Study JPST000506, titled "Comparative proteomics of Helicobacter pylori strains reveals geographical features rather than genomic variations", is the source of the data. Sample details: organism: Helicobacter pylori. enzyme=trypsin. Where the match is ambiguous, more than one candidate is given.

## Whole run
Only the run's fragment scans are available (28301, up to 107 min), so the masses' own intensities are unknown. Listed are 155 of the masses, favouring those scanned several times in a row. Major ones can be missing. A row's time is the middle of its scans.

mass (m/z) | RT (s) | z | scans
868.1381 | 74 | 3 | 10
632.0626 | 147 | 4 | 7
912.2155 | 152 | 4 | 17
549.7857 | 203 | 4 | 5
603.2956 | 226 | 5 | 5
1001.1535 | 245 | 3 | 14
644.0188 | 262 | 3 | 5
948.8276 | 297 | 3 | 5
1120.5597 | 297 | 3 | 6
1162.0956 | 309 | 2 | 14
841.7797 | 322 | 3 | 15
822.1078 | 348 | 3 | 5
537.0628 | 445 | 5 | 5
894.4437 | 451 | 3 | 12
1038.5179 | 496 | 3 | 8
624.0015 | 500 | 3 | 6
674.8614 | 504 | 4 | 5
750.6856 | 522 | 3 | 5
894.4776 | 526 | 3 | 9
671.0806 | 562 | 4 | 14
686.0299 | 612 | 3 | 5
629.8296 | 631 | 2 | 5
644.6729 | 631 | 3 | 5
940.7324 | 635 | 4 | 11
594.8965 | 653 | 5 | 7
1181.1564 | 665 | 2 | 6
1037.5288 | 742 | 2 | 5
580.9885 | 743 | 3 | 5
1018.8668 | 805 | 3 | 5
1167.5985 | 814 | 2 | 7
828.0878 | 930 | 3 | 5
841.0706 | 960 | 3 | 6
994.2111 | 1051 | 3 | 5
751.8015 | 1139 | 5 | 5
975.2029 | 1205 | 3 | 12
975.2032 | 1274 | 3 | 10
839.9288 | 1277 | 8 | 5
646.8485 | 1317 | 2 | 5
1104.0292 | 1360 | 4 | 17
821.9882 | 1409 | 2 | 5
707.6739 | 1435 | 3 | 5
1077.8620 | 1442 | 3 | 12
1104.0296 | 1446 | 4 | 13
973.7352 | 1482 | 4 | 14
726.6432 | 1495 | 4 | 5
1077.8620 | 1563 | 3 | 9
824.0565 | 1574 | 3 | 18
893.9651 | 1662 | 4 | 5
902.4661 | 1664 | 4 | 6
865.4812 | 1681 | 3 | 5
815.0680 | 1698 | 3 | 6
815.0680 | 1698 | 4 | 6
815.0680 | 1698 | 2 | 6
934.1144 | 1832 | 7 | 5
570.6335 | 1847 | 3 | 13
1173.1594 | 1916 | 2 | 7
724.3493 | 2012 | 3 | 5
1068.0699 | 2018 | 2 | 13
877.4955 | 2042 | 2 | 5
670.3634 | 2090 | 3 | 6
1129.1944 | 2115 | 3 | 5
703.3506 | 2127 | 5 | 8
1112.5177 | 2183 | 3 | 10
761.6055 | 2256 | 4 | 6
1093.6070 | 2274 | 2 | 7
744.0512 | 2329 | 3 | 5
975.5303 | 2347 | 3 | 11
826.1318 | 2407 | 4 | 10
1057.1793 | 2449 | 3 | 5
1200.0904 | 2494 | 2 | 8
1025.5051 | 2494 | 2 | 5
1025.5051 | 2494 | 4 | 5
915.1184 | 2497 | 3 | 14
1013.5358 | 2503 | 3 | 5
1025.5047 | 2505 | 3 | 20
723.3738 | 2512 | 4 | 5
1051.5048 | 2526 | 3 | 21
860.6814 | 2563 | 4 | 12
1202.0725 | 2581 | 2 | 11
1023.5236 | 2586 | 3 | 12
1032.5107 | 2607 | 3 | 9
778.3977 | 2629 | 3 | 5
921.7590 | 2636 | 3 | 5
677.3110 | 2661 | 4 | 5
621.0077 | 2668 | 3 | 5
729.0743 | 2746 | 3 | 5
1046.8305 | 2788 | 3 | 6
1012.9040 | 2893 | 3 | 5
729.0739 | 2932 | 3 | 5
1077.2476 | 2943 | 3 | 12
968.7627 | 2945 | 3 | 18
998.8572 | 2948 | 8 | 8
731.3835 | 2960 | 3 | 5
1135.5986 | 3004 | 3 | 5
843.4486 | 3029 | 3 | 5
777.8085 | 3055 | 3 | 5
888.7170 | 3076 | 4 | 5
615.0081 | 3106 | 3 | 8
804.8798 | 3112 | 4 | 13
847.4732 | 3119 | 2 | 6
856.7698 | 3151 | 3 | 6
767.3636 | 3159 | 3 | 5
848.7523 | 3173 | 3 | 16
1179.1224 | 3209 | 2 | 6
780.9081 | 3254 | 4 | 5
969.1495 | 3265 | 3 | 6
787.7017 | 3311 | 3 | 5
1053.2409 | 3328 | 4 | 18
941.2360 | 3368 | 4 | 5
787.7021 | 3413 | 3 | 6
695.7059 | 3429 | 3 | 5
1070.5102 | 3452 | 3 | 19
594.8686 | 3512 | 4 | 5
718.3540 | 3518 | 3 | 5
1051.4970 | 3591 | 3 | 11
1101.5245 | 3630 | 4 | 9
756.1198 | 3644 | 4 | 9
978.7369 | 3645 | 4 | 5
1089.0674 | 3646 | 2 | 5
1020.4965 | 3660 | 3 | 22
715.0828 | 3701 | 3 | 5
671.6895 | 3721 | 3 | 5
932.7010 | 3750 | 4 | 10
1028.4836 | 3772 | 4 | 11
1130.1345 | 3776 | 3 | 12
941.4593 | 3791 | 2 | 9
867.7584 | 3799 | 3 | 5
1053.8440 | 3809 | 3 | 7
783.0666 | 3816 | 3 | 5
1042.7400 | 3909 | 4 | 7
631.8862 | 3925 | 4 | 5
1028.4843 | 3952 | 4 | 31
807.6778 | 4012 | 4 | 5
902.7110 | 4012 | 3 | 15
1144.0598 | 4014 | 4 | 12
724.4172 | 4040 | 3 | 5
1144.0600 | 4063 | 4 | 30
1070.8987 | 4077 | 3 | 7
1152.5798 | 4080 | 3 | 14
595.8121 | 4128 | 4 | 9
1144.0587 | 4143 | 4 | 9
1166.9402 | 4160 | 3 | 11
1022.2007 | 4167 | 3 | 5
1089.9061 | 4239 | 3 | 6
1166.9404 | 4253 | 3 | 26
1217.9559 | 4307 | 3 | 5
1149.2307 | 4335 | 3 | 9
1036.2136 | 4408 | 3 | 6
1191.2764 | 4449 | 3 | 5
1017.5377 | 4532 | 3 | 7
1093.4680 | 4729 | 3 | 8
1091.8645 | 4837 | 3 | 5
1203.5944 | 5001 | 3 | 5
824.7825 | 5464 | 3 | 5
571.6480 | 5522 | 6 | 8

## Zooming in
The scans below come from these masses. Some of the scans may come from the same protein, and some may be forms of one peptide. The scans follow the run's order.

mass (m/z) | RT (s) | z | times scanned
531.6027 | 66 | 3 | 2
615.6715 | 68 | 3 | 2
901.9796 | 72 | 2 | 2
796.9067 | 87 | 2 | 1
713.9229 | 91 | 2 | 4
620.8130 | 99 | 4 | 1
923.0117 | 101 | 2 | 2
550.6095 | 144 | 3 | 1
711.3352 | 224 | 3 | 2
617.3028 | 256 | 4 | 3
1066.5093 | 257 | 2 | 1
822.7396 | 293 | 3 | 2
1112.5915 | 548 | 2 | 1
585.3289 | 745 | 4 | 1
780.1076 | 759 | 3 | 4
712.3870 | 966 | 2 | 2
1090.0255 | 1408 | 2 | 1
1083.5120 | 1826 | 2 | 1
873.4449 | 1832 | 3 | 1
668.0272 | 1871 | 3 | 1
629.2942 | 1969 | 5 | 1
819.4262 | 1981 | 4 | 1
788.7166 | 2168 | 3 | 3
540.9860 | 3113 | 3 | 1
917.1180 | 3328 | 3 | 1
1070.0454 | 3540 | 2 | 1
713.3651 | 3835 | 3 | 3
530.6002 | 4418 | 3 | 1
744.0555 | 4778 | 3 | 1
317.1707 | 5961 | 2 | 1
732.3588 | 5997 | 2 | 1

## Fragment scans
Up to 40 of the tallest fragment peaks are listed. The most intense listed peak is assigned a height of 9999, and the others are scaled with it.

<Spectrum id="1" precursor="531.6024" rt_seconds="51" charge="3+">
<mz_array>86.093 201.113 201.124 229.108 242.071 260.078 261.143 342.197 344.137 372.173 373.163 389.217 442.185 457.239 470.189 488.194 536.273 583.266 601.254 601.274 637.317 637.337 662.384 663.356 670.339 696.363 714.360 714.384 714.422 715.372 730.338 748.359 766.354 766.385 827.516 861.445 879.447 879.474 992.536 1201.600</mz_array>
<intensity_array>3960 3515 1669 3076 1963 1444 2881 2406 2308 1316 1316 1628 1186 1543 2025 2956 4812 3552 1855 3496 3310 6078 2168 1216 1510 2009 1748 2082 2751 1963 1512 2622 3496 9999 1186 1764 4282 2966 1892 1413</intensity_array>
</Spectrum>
Peak assignments:
| m/z | ion |
|---|---|
| 86.093 | immonium L/I |
| 242.071 | b3-H2O |
| 342.197 | int. IDL |
| 373.163 | b4 |
| 389.217 | y3 |
| 470.189 | b5-H2O |
| 488.194 | b5 |
| 536.273 | y4 |
| 583.266 | b6-H2O |
| 601.274 | b6 |
| 637.337 | y5 |
| 696.363 | b7-H2O |
| 714.360 | b7 |
| 748.359 | y6-H2O |
| 766.385 | y6 |
| 861.445 | y7-H2O |
| 879.447 | y7 |
| 992.536 | y8 |
Top candidate: GSDIDLILETFQNK
Probability: 99%

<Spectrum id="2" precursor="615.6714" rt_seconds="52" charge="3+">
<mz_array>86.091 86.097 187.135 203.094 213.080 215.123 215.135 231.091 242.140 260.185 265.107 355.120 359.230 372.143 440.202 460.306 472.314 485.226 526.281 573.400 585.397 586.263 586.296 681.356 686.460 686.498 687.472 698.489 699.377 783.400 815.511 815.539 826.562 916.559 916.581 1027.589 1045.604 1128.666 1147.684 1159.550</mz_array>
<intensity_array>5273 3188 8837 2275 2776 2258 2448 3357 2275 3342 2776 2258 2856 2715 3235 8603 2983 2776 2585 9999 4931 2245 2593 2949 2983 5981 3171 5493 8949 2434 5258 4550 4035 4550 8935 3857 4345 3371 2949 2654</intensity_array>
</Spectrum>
Peak assignments:
| m/z | ion |
|---|---|
| 86.097 | immonium L/I |
| 215.135 | b2 |
| 460.306 | y4 |
| 573.400 | y5 |
| 681.356 | b6-H2O |
| 699.377 | b6 |
| 783.400 | b7-NH3 |
| 815.511 | y7 |
| 916.581 | y8 |
| 1027.589 | y9-H2O |
| 1045.604 | y9 |
| 1128.666 | y10-H2O |
| 1159.550 | b10 |
Top candidate: TLQENITETELLSLIK
Probability: 99%

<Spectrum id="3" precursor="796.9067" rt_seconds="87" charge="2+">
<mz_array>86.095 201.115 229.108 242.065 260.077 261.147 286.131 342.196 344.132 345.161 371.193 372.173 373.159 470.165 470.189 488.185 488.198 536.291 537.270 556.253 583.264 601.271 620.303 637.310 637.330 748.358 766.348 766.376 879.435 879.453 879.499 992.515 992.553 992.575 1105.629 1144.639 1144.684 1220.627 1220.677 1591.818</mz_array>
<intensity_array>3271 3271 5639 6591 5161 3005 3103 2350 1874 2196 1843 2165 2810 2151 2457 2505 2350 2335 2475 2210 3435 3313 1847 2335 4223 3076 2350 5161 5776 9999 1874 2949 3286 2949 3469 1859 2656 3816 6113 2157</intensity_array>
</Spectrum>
Same neutral mass as scan 1, in a different charge state. Recurring here: that scan's b5, b6, y5, y6, y7 and y8.
Peak assignments:
| m/z | ion |
|---|---|
| 86.095 | immonium L/I |
| 470.189 | b5-H2O |
| 488.198 | b5 |
| 536.291 | y4 |
| 583.264 | b6-H2O |
| 601.271 | b6 |
| 620.303 | y5-NH3 |
| 637.330 | y5 |
| 748.358 | y6-H2O |
| 766.376 | y6 |
| 879.453 | y7 |
| 992.553 | y8 |
| 1105.629 | y9 |
Top candidate: GSDIDLILETFQNK
Probability: 90%

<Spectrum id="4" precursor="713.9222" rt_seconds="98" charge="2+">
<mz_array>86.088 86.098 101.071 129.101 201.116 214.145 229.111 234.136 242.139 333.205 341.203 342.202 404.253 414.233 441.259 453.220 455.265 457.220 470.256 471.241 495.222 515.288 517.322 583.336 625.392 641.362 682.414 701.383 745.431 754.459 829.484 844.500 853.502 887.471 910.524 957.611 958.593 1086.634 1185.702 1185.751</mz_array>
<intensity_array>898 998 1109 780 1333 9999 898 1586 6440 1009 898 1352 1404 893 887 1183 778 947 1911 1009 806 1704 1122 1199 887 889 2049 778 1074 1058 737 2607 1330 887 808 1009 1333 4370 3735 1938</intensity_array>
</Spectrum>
Peak assignments:
| m/z | ion |
|---|---|
| 86.098 | immonium L/I |
| 101.071 | a1 |
| 129.101 | y1-H2O |
| 333.205 | y3 |
| 342.202 | int. LVE |
| 404.253 | y4 |
| 470.256 | b4 |
| 471.241 | int. ELVE |
| 517.322 | y5 |
| 583.336 | b5 |
| 682.414 | b6 |
| 745.431 | y7 |
| 844.500 | y8 |
| 910.524 | b8 |
| 957.611 | y9 |
| 1086.634 | y10 |
| 1185.702 | y11 |
Top candidate: [Carbamidomethyl]-ALVELVEVLAVSK
Probability: 70%

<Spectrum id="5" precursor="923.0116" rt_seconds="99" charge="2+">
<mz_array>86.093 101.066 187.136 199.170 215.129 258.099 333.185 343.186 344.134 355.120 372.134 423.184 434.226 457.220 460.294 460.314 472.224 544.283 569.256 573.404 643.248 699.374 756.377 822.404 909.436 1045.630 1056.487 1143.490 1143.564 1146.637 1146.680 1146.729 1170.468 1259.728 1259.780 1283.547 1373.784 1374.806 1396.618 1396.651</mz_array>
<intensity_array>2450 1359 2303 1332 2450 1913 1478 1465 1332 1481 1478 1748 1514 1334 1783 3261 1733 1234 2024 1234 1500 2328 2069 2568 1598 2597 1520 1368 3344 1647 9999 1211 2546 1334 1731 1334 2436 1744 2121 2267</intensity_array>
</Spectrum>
Same neutral mass as scan 2, in a different charge state. Recurring here: scan 2's b6, y4 and y5.
Peak assignments:
| m/z | ion |
|---|---|
| 460.314 | y4 |
| 569.256 | b5-NH3 |
| 573.404 | y5 |
| 699.374 | b6 |
| 1045.630 | y9 |
| 1146.680 | y10 |
| 1259.728 | y11 |
| 1373.784 | y12 |
Top candidate: TLQENITETELLSLIK
Probability: 90%

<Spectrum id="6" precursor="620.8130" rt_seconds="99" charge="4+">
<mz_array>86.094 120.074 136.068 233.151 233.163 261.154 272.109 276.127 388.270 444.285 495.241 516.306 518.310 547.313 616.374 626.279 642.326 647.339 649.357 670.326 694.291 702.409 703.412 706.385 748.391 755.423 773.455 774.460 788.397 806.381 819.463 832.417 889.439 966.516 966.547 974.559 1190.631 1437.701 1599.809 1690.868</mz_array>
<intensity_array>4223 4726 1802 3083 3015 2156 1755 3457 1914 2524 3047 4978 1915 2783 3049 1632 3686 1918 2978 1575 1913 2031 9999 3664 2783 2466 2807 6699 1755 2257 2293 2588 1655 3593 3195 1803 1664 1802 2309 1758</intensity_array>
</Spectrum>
Peak assignments: none made
Top candidate: no peptide assigned

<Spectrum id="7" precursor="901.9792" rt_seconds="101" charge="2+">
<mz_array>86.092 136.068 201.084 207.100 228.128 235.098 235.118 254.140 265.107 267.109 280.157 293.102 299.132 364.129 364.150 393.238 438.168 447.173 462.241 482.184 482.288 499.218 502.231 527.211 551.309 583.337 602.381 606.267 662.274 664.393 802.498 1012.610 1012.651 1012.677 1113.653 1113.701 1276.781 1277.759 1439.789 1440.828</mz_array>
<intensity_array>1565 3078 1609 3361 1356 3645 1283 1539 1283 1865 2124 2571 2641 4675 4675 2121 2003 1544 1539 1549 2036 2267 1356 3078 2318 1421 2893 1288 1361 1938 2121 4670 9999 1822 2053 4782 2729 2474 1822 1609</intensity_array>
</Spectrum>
Peak assignments:
| m/z | ion |
|---|---|
| 364.150 | b3 |
| 393.238 | y8-NH3++ |
| 499.218 | a4 |
| 527.211 | b4 |
| 602.381 | y6 |
| 802.498 | y8 |
| 1012.651 | y10 |
| 1113.701 | y11 |
| 1439.789 | y13 |
Top candidate: YAEYYTPLSIASIIAK
Probability: 90%

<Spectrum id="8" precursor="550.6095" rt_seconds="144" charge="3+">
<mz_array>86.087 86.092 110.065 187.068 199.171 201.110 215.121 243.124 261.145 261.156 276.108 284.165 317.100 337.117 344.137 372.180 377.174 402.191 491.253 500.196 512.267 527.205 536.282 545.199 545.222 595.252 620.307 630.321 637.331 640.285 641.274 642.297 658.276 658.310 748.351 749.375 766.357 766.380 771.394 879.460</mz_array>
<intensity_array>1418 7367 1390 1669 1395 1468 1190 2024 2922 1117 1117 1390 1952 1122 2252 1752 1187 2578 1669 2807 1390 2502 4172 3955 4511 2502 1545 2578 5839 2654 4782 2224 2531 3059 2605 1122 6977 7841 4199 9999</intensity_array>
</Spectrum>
Peak assignments:
| m/z | ion |
|---|---|
| 261.156 | y2 |
| 491.253 | int. LETF |
| 527.205 | b5-H2O |
| 536.282 | y4 |
| 545.222 | b5 |
| 620.307 | y5-NH3 |
| 637.331 | y5 |
| 640.285 | b6-H2O |
| 658.310 | b6 |
| 748.351 | y6-H2O |
| 766.380 | y6 |
| 771.394 | b7 |
| 879.460 | y7 |
Top candidate: [Carbamidomethyl]-GSDIDLILETFQNK
Probability: 45%
Next best: GSD[Carbamidomethyl]IDLILETFQNK (confidence 10%); GSDID[Carbamidomethyl]LILETFQNK (confidence 10%)
Too few site-determining ions to place the modification firmly.

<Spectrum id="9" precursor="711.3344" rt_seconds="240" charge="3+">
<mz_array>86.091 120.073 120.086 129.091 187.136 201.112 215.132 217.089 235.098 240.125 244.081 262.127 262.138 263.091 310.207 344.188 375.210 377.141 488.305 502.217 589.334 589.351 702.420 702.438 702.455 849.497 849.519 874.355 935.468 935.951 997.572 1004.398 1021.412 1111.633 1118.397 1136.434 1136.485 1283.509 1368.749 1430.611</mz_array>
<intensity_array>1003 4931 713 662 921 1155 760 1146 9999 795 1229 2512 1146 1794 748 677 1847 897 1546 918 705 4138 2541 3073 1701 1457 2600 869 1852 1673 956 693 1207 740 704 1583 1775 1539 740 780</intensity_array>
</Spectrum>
Peak assignments:
| m/z | ion |
|---|---|
| 262.138 | y2 |
| 377.141 | b3 |
| 488.305 | y4 |
| 502.217 | int. EKED |
| 589.351 | y5 |
| 702.438 | y6 |
| 849.519 | y7 |
| 874.355 | b7-H2O |
| 935.468 | y15++ |
| 935.951 | b15++ |
| 1004.398 | b8-NH3 |
| 1021.412 | b8 |
| 1136.434 | b9 |
| 1283.509 | b10 |
| 1368.749 | y11 |
Top candidate: DFNEEEKEDFFITLIDK
Probability: 99%

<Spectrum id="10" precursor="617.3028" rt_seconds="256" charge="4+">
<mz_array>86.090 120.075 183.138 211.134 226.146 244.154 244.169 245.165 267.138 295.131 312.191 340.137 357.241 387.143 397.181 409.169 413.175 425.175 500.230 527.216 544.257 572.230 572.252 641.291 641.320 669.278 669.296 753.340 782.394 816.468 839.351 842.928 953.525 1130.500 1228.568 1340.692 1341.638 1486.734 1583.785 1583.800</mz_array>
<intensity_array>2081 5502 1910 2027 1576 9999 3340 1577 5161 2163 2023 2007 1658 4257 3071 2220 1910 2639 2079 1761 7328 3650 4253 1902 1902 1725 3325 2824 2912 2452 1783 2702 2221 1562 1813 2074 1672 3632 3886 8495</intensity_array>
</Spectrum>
Peak assignments:
| m/z | ion |
|---|---|
| 244.169 | y2 |
| 312.191 | int. PIT |
| 544.257 | a5 |
| 572.252 | b5 |
| 669.296 | b6 |
| 782.394 | b7 |
| 816.468 | y8 |
| 842.928 | y16++ |
| 953.525 | y9 |
| 1486.734 | y14 |
| 1583.785 | y15 |
Top candidate: FFGGYPITPSSDIMHAMSVALPK
Probability: 90%

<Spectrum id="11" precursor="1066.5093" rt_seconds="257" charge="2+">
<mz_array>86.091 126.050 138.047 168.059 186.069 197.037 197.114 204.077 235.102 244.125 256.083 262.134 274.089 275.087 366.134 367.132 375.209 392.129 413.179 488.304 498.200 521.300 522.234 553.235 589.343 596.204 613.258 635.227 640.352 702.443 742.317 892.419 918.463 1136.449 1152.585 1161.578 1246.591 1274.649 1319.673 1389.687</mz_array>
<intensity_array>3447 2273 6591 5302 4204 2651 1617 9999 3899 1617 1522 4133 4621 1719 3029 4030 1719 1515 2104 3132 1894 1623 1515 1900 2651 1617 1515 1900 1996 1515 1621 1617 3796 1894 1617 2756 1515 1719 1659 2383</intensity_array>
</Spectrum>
The same neutral mass as scan 9, in a different charge state and at about the same time. Recurring here: scan 9's b9, y4 and y6.
Peak assignments:
| m/z | ion |
|---|---|
| 244.125 | y2-H2O |
| 488.304 | y4 |
| 635.227 | b5 |
| 702.443 | y6 |
| 1136.449 | b9 |
Top candidate: DFNEEEKEDFFITLIDK
Probability: 85%

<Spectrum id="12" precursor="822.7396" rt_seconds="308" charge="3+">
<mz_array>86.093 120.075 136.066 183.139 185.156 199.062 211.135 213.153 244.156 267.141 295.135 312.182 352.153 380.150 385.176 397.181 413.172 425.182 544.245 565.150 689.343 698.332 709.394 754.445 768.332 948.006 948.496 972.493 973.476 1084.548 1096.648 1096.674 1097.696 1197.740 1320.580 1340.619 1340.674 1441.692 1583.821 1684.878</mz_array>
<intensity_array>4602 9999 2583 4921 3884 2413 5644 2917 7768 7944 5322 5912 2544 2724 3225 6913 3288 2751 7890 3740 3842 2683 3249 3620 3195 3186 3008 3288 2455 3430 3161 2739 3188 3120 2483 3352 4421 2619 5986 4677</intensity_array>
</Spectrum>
Peak assignments:
| m/z | ion |
|---|---|
| 948.006 | y18++ |
| 1084.548 | y10 |
| 1583.821 | y15 |
Top candidate: FFGGYPITPSSDIMHAMSVALPK
Probability: 60%

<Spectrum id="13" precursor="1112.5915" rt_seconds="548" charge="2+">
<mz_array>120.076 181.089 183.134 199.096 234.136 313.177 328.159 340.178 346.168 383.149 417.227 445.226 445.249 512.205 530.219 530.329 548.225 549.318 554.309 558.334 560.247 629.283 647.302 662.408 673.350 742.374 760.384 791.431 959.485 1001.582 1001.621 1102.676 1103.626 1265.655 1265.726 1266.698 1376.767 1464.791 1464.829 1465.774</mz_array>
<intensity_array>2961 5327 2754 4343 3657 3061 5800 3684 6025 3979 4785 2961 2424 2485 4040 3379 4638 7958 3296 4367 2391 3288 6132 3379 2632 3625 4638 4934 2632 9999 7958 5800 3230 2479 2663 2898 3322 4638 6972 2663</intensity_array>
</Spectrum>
Peak assignments:
| m/z | ion |
|---|---|
| 383.149 | b4-H2O |
| 530.219 | b5-H2O |
| 548.225 | b5 |
| 549.318 | y5 |
| 629.283 | b6-H2O |
| 647.302 | b6 |
| 662.408 | y6 |
| 742.374 | b7-H2O |
| 760.384 | b7 |
| 959.485 | b9 |
| 1001.582 | y9 |
| 1464.791 | y13 |
Top candidate: SDPTFVLAQYTPIEITLTSK
Probability: 90%

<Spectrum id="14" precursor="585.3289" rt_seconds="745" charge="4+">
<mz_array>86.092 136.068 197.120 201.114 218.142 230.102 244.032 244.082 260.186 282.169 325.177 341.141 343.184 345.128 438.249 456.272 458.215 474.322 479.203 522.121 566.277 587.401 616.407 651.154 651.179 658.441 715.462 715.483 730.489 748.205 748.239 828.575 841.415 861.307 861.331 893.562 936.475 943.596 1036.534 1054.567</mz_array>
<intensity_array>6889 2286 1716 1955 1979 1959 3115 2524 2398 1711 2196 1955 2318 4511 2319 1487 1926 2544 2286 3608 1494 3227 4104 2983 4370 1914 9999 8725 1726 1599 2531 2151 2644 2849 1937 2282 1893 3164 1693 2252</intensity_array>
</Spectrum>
Peak assignments:
| m/z | ion |
|---|---|
| 341.141 | int. PNE |
| 474.322 | y4 |
| 587.401 | y5 |
| 658.441 | y6 |
| 715.462 | y7 |
| 936.475 | b9-H2O |
Top candidate: TTLGPNEQLVLTQDLGALTIIK
Probability: 60%

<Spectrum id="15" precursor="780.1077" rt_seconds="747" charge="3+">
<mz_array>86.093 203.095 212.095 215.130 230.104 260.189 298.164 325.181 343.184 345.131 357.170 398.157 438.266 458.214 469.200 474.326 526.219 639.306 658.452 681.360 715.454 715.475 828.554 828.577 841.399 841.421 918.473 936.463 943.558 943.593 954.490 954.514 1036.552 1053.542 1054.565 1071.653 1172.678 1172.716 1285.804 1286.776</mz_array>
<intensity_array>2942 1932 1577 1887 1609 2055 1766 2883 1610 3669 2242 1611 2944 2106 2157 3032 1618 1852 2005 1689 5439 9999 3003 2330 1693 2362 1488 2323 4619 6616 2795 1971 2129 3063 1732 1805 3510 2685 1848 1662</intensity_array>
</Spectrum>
Peak assignments:
| m/z | ion |
|---|---|
| 474.326 | y4 |
| 658.452 | y6 |
| 681.360 | int. PNEQLV |
| 715.475 | y7 |
| 828.554 | y8 |
| 841.399 | b8 |
| 936.463 | b9-H2O |
| 943.593 | y9 |
| 954.490 | b9 |
| 1053.542 | b10 |
| 1071.653 | y10 |
| 1172.678 | y11 |
Top candidate: TTLGPNEQLVLTQDLGALTIIK
Probability: 90%

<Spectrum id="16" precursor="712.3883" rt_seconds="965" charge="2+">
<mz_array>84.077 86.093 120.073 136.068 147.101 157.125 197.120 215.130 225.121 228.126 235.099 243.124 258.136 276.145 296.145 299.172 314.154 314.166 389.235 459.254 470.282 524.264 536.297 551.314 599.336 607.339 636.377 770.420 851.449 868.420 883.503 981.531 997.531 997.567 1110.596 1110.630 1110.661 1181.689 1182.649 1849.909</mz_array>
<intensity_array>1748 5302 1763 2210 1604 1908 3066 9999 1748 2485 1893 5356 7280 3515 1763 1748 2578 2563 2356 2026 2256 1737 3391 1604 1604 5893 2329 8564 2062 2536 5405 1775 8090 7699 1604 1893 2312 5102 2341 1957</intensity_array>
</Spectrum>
Peak assignments:
| m/z | ion |
|---|---|
| 225.121 | b2-H2O |
| 299.172 | int. ALN |
| 314.166 | b3 |
| 389.235 | y3 |
| 524.264 | b5-NH3 |
| 607.339 | y5 |
| 636.377 | b6-H2O |
| 770.420 | y6 |
| 883.503 | y7 |
| 997.531 | y8 |
| 1110.630 | y9 |
Top candidate: ELALNLYAFLEK
Probability: 99%

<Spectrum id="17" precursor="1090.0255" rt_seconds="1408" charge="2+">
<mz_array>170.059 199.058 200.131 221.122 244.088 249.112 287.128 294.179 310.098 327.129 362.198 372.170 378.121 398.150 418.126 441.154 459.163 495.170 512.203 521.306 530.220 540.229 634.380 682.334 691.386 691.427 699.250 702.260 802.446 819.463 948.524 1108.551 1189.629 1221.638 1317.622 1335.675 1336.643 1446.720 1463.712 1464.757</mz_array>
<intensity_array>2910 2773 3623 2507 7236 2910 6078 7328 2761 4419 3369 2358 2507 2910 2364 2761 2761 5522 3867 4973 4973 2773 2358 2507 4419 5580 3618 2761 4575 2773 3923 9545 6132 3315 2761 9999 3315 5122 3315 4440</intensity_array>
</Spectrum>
Peak assignments:
| m/z | ion |
|---|---|
| 244.088 | b2 |
| 294.179 | y2 |
| 327.129 | b3-H2O |
| 512.203 | b5-H2O |
| 521.306 | y4 |
| 530.220 | b5 |
| 634.380 | y5 |
| 691.427 | y6 |
| 802.446 | y7-NH3 |
| 819.463 | y7 |
| 948.524 | y8 |
| 1108.551 | y9 |
| 1221.638 | y10 |
| 1335.675 | y11 |
| 1446.720 | y12-NH3 |
| 1463.712 | y12 |
Top candidate: DQTNAWQNLC[Carbamidomethyl]EQGLNLFK
Probability: 90%

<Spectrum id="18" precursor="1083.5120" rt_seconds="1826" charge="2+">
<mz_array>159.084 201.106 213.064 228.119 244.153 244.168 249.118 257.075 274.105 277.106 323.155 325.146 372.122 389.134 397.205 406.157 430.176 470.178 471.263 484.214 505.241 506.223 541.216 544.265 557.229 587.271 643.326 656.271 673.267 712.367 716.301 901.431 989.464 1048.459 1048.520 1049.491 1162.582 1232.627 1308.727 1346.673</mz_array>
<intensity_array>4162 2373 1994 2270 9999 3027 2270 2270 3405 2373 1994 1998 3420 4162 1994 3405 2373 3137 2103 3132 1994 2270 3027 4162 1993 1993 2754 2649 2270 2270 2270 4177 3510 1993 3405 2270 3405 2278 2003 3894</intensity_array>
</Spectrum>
Peak assignments:
| m/z | ion |
|---|---|
| 244.168 | y2 |
| 656.271 | b6-NH3 |
| 901.431 | y8 |
| 1048.520 | y9 |
| 1232.627 | y11 |
| 1346.673 | y12 |
Top candidate: WSDLGNFNALFEEVANDPK
Probability: 90%

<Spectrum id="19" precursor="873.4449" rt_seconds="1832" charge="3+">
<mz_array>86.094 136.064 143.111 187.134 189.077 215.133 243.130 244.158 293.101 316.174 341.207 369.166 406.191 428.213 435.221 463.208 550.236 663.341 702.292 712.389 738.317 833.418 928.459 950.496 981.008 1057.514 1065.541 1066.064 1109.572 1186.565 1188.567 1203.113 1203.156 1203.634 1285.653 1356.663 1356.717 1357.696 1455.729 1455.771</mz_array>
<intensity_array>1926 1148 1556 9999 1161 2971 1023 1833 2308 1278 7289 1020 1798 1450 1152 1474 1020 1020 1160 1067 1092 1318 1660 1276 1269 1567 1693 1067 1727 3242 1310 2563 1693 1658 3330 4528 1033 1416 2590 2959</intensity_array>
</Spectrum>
Peak assignments:
| m/z | ion |
|---|---|
| 86.094 | immonium L/I |
| 712.389 | y6 |
| 928.459 | y8 |
| 1057.514 | y9 |
| 1186.565 | y10 |
| 1356.663 | y12 |
| 1455.729 | y13 |
Top candidate: TLTSSGLYKIVVAVEEESENKPPK
Probability: 90%

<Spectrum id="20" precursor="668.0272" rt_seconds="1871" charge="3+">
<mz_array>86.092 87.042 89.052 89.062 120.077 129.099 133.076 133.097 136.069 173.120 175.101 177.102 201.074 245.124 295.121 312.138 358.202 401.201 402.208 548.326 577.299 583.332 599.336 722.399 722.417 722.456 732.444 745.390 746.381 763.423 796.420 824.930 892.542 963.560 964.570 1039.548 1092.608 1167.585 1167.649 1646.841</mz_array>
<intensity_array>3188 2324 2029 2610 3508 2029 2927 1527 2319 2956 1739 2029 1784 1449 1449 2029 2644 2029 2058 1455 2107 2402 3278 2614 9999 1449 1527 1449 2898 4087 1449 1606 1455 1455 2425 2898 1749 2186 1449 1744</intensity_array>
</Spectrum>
Peak assignments:
| m/z | ion |
|---|---|
| 583.332 | b5-NH3 |
| 722.417 | y6 |
| 746.381 | b6-NH3 |
| 763.423 | b6 |
| 892.542 | y8 |
| 963.560 | y9 |
| 1039.548 | b8 |
| 1092.608 | y10 |
| 1167.585 | b10 |
Top candidate: KILMNYFEAGLPFLAFK
Probability: 90%

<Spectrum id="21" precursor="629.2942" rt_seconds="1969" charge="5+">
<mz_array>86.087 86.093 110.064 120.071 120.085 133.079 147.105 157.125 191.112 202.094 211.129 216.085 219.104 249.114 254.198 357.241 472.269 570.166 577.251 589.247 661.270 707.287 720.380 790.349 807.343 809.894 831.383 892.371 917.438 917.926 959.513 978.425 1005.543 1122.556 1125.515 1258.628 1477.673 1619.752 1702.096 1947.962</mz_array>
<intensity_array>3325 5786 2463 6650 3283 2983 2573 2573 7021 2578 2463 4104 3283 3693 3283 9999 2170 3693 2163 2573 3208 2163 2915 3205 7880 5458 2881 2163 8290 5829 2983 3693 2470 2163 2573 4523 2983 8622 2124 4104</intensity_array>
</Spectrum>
Peak assignments:
| m/z | ion |
|---|---|
| 472.269 | y4 |
| 577.251 | b5 |
| 807.343 | b7 |
| 809.894 | y13++ |
| 917.438 | y15++ |
| 1258.628 | y10 |
Top candidate: AFDDKETIEFISQSSWHYFTTHN[Deamidated]PLK
Probability: 35%

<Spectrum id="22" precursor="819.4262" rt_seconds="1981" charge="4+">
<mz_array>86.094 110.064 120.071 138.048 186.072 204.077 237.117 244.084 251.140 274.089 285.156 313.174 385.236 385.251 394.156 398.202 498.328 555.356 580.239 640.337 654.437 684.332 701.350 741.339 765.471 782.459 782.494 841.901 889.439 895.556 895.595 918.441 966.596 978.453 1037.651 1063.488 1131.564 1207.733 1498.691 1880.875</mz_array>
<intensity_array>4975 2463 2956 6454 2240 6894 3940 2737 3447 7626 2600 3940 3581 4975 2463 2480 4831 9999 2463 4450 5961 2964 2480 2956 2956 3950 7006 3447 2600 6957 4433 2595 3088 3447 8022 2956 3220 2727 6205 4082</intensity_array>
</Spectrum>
Peak assignments:
| m/z | ion |
|---|---|
| 86.094 | immonium L/I |
| 385.251 | y3 |
| 498.328 | y4 |
| 555.356 | y5 |
| 654.437 | y6 |
| 765.471 | y7-NH3 |
| 782.494 | y7 |
| 895.556 | y8 |
| 966.596 | y9 |
| 1037.651 | y10 |
| 1207.733 | y12 |
Top candidate: LHQQLDDM[Oxidation]HETM[Oxidation]IASDGIGLAAIQVGLPLR
Probability: 90%

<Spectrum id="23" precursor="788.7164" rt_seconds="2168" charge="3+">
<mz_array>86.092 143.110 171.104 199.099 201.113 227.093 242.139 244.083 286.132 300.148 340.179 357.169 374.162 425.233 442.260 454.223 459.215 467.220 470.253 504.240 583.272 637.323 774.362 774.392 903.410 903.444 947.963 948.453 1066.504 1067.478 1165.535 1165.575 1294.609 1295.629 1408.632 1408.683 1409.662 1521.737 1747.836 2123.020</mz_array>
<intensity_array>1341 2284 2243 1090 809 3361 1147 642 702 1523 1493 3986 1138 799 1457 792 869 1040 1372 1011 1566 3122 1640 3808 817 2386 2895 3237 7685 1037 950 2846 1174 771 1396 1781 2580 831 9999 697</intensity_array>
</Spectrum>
Peak assignments: none made
Top candidate: not identified

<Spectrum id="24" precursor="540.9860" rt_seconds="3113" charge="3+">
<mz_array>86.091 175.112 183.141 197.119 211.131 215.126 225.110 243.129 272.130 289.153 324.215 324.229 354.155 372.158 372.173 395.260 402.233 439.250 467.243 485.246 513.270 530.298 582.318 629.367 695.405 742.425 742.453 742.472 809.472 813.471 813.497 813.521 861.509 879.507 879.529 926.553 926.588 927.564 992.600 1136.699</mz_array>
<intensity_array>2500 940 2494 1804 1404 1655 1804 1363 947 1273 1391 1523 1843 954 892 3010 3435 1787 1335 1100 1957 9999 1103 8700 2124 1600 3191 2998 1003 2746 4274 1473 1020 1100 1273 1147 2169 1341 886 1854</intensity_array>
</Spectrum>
Peak assignments:
| m/z | ion |
|---|---|
| 243.129 | b2 |
| 272.130 | y2-NH3 |
| 324.229 | int. IPI |
| 372.173 | b3 |
| 467.243 | b4-H2O |
| 513.270 | y4-NH3 |
| 530.298 | y4 |
| 582.318 | b5 |
| 629.367 | y5 |
| 695.405 | b6 |
| 742.453 | y6 |
| 813.497 | y7 |
| 861.509 | b8-H2O |
| 879.529 | b8 |
| 926.588 | y8 |
| 992.600 | b9 |
| 1136.699 | y10 |
Top candidate: ELEIPIIALVQLNR
Probability: 99%

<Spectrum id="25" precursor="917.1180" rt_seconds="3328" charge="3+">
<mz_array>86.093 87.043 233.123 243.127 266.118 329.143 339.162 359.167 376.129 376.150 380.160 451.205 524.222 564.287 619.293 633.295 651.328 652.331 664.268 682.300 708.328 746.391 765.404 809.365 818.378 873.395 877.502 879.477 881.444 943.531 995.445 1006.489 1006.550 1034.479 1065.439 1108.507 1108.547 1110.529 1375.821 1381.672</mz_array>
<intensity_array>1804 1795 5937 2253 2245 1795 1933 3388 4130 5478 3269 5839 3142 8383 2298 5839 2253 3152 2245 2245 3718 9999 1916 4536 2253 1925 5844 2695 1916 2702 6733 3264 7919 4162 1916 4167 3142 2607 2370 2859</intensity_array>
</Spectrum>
Peak assignments:
| m/z | ion |
|---|---|
| 376.150 | int. PYD |
| 380.160 | b3 |
| 451.205 | b4 |
| 564.287 | b5 |
| 651.328 | b6 |
| 708.328 | y6 |
| 746.391 | b7-H2O |
| 809.365 | y7 |
| 877.502 | b8 |
| 995.445 | y9 |
| 1006.550 | b9 |
| 1108.507 | y10 |
| 1381.672 | b12 |
Top candidate: [Carbamidomethyl]-AHNALSLIEPYDFIIDATDNFNAK
Probability: 35%
Next best: AH[Carbamidomethyl]NALSLIEPYDFIIDATDNFNAK (confidence 5%)
Too few site-determining ions to place the modification firmly.

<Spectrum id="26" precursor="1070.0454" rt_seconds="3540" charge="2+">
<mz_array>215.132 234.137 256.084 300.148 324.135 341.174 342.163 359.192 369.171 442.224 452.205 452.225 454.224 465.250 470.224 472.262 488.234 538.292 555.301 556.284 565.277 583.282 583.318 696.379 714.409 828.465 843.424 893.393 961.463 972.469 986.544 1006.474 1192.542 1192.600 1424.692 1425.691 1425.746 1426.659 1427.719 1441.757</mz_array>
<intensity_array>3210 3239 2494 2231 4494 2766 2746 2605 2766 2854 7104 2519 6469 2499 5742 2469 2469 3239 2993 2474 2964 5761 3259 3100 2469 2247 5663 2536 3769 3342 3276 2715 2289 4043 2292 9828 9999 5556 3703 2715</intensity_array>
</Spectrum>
Peak assignments: none made
Top candidate: no confident match

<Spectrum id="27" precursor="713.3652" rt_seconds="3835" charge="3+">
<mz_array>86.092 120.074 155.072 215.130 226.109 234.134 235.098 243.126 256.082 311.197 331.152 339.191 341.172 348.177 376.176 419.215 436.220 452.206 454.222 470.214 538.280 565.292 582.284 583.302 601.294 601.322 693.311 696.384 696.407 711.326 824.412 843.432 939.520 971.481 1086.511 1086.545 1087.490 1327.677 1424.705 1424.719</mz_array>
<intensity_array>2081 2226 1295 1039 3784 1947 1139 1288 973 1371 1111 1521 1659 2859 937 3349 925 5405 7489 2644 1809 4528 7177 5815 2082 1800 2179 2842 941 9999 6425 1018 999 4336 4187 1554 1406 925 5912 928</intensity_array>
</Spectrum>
Peak assignments:
| m/z | ion |
|---|---|
| 582.284 | y5 |
| 583.302 | b6-H2O |
| 601.294 | int. PGALDF |
| 601.322 | b6 |
| 693.311 | y6-H2O |
| 696.384 | b7-H2O |
| 711.326 | y6 |
| 824.412 | y7 |
| 939.520 | b10 |
| 971.481 | y8 |
| 1086.511 | y9 |
| 1327.677 | y12 |
| 1424.705 | y13 |
Top candidate: EGSLTLIPGALDFLEYANSK
Probability: 90%

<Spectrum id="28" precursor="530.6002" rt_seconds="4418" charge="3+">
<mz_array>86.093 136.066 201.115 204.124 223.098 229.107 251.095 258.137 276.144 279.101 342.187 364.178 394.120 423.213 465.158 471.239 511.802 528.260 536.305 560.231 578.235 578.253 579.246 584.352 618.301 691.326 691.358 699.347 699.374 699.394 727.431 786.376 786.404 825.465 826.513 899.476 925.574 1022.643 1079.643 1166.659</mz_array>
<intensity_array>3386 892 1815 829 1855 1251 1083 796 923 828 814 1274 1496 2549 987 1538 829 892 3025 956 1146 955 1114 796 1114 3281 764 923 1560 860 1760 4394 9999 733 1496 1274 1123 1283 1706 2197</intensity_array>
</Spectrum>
Peak assignments:
| m/z | ion |
|---|---|
| 465.158 | int. AYDD |
| 536.305 | y4 |
| 560.231 | b5-H2O |
| 578.253 | b5 |
| 691.326 | b6 |
| 699.374 | y5 |
| 786.404 | y6 |
| 899.476 | y7 |
Top candidate: LAYDDLLSYLFEK
Probability: 90%

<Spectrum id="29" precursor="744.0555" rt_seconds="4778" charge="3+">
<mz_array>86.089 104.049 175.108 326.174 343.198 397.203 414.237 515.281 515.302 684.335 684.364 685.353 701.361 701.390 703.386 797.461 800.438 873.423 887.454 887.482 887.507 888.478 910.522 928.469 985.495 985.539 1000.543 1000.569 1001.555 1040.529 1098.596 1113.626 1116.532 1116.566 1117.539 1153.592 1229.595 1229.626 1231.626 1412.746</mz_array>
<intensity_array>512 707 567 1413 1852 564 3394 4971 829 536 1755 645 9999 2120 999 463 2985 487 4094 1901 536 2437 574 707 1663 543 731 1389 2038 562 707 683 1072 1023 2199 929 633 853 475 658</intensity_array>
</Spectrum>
Peak assignments:
| m/z | ion |
|---|---|
| 515.302 | y5 |
| 684.335 | y6-NH3 |
| 684.364 | b6 |
| 701.361 | y6 |
| 800.438 | y7 |
| 887.482 | y8 |
| 888.478 | y8 13C |
| 928.469 | b8 |
| 985.495 | b9 |
| 1000.569 | y9 |
| 1113.626 | y10 |
| 1116.532 | b10 |
| 1117.539 | b10 13C |
| 1229.626 | b11 |
Top candidate: LPSKEELMGMLLSVWTAPAR as its M+1 isotope
Probability: 90%

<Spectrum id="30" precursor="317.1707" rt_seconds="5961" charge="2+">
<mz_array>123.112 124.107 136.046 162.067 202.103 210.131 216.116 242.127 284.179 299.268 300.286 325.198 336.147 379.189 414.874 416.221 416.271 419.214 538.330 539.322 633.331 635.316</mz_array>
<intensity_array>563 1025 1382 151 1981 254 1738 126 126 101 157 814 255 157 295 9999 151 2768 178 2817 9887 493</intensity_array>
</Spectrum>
Peak assignments: none made
Top candidate: no confident match

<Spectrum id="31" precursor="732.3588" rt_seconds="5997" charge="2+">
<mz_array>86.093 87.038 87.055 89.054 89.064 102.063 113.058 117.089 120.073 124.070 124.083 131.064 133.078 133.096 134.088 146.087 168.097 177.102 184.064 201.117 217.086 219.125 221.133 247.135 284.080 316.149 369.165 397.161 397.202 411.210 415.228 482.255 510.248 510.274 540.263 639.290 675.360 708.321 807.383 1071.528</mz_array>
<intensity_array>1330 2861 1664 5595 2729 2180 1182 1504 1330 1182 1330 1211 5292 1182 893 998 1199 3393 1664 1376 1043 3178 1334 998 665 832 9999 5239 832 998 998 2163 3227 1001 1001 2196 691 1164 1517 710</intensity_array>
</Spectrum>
Peak assignments:
| m/z | ion |
|---|---|
| 510.248 | b5 |
| 540.263 | y5 |
| 639.290 | b6 |
| 708.321 | b7-H2O |
| 807.383 | b8-H2O |
| 1071.528 | b10 |
Top candidate: [Gln->pyro-Glu]-QGDIIESVVFSSSL
Probability: 90%

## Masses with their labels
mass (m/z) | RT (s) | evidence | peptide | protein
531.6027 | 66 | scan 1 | GSDIDLILETFQNK | site-specific DNA-methyltransferase (adenine-specific) (A0ABD7CBD6)
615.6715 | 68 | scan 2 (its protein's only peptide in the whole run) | TLQENITETELLSLIK | a variant or close relative of folD (rests on one peptide)
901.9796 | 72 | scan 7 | YAEYYTPLSIASIIAK | a variant or close relative of site-specific DNA-methyltransferase (adenine-specific) (A0ABD7CBD6)
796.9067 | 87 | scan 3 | GSDIDLILETFQNK | site-specific DNA-methyltransferase (adenine-specific) (A0ABD7CBD6)
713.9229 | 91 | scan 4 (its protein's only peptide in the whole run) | [Carbamidomethyl]-ALVELVEVLAVSK (uncertain) | rplU, if the peptide is right (rests on one peptide)
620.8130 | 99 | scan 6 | not assigned | -
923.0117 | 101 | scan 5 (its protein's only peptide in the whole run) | TLQENITETELLSLIK | a variant or close relative of folD (rests on one peptide)
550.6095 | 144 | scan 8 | [Carbamidomethyl]-GSDIDLILETFQNK (only a guess) | site-specific DNA-methyltransferase (adenine-specific) (A0ABD7CBD6), if the peptide is right
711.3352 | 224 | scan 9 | DFNEEEKEDFFITLIDK | site-specific DNA-methyltransferase (adenine-specific) (A0ABD7CBD6)
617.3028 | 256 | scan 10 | FFGGYPITPSSDIMHAMSVALPK | 2-oxoglutarate synthase subunit alpha (A0ABD7CBN9)
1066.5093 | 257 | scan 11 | DFNEEEKEDFFITLIDK | site-specific DNA-methyltransferase (adenine-specific) (A0ABD7CBD6)
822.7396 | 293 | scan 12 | FFGGYPITPSSDIMHAMSVALPK (uncertain) | 2-oxoglutarate synthase subunit alpha (A0ABD7CBN9), if the peptide is right
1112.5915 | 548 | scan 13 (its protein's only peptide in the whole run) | SDPTFVLAQYTPIEITLTSK | Cag pathogenicity island protein (Q75XH1) (rests on one peptide)
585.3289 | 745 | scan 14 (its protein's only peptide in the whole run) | TTLGPNEQLVLTQDLGALTIIK (uncertain) | a variant or close relative of yidC, if the peptide is right (rests on one peptide)
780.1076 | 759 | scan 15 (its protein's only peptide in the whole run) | TTLGPNEQLVLTQDLGALTIIK | a variant or close relative of yidC (rests on one peptide)
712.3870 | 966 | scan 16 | ELALNLYAFLEK | Tetratricopeptide repeat protein (A0A7K1NZZ4)
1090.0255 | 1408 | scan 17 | DQTNAWQNLC[Carbamidomethyl]EQGLNLFK | Tetratricopeptide repeat protein (A0A7K1NZZ4)
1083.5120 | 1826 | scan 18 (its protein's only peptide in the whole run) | WSDLGNFNALFEEVANDPK | mannose-1-phosphate guanylyltransferase (A0AAE7TRU3) (rests on one peptide)
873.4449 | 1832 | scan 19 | TLTSSGLYKIVVAVEEESENKPPK | a variant or close relative of Flagellar biosynthesis protein FlhF (A0A439C9Y5)
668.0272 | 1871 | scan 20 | KILMNYFEAGLPFLAFK | nrdA
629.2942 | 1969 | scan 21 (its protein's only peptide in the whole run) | AFDDKETIEFISQSSWHYFTTHN[Deamidated]PLK (only a guess) | prmA, if the peptide is right (rests on one peptide)
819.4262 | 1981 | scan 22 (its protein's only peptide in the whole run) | LHQQLDDM[Oxidation]HETM[Oxidation]IASDGIGLAAIQVGLPLR | a variant or close relative of def (rests on one peptide)
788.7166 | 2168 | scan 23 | not assigned | -
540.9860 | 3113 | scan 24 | ELEIPIIALVQLNR | Replicative DNA helicase (A0A6F8EFF1)
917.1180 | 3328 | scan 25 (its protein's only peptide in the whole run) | [Carbamidomethyl]-AHNALSLIEPYDFIIDATDNFNAK (only a guess) | HesA/MoeB/ThiF family protein (A0A7K1P0N7), if the peptide is right (rests on one peptide)
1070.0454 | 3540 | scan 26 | not assigned | -
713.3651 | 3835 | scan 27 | EGSLTLIPGALDFLEYANSK | 5'-nucleotidase, lipoprotein e(P4) family (A0A293V141)
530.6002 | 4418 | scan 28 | LAYDDLLSYLFEK | site-specific DNA-methyltransferase (adenine-specific) (A0ABD7CBD6)
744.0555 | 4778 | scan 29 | LPSKEELMGMLLSVWTAPAR as its M+1 isotope | rplJ
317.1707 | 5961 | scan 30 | not assigned | -
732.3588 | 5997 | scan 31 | [Gln->pyro-Glu]-QGDIIESVVFSSSL | ppiA

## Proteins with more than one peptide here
- Scans 1, 3, 7, 9, 11 and 28: 4 peptides of site-specific DNA-methyltransferase (adenine-specific) (HGK51_02230, A0ABD7CBD6) or of its close relatives. Scan 8 may belong here too.
- Scans 16 and 17: 2 peptides of Tetratricopeptide repeat protein (F7218_03780, A0A7K1NZZ4). These scans cover residues 655-666 and 782-799 of its 803 residues.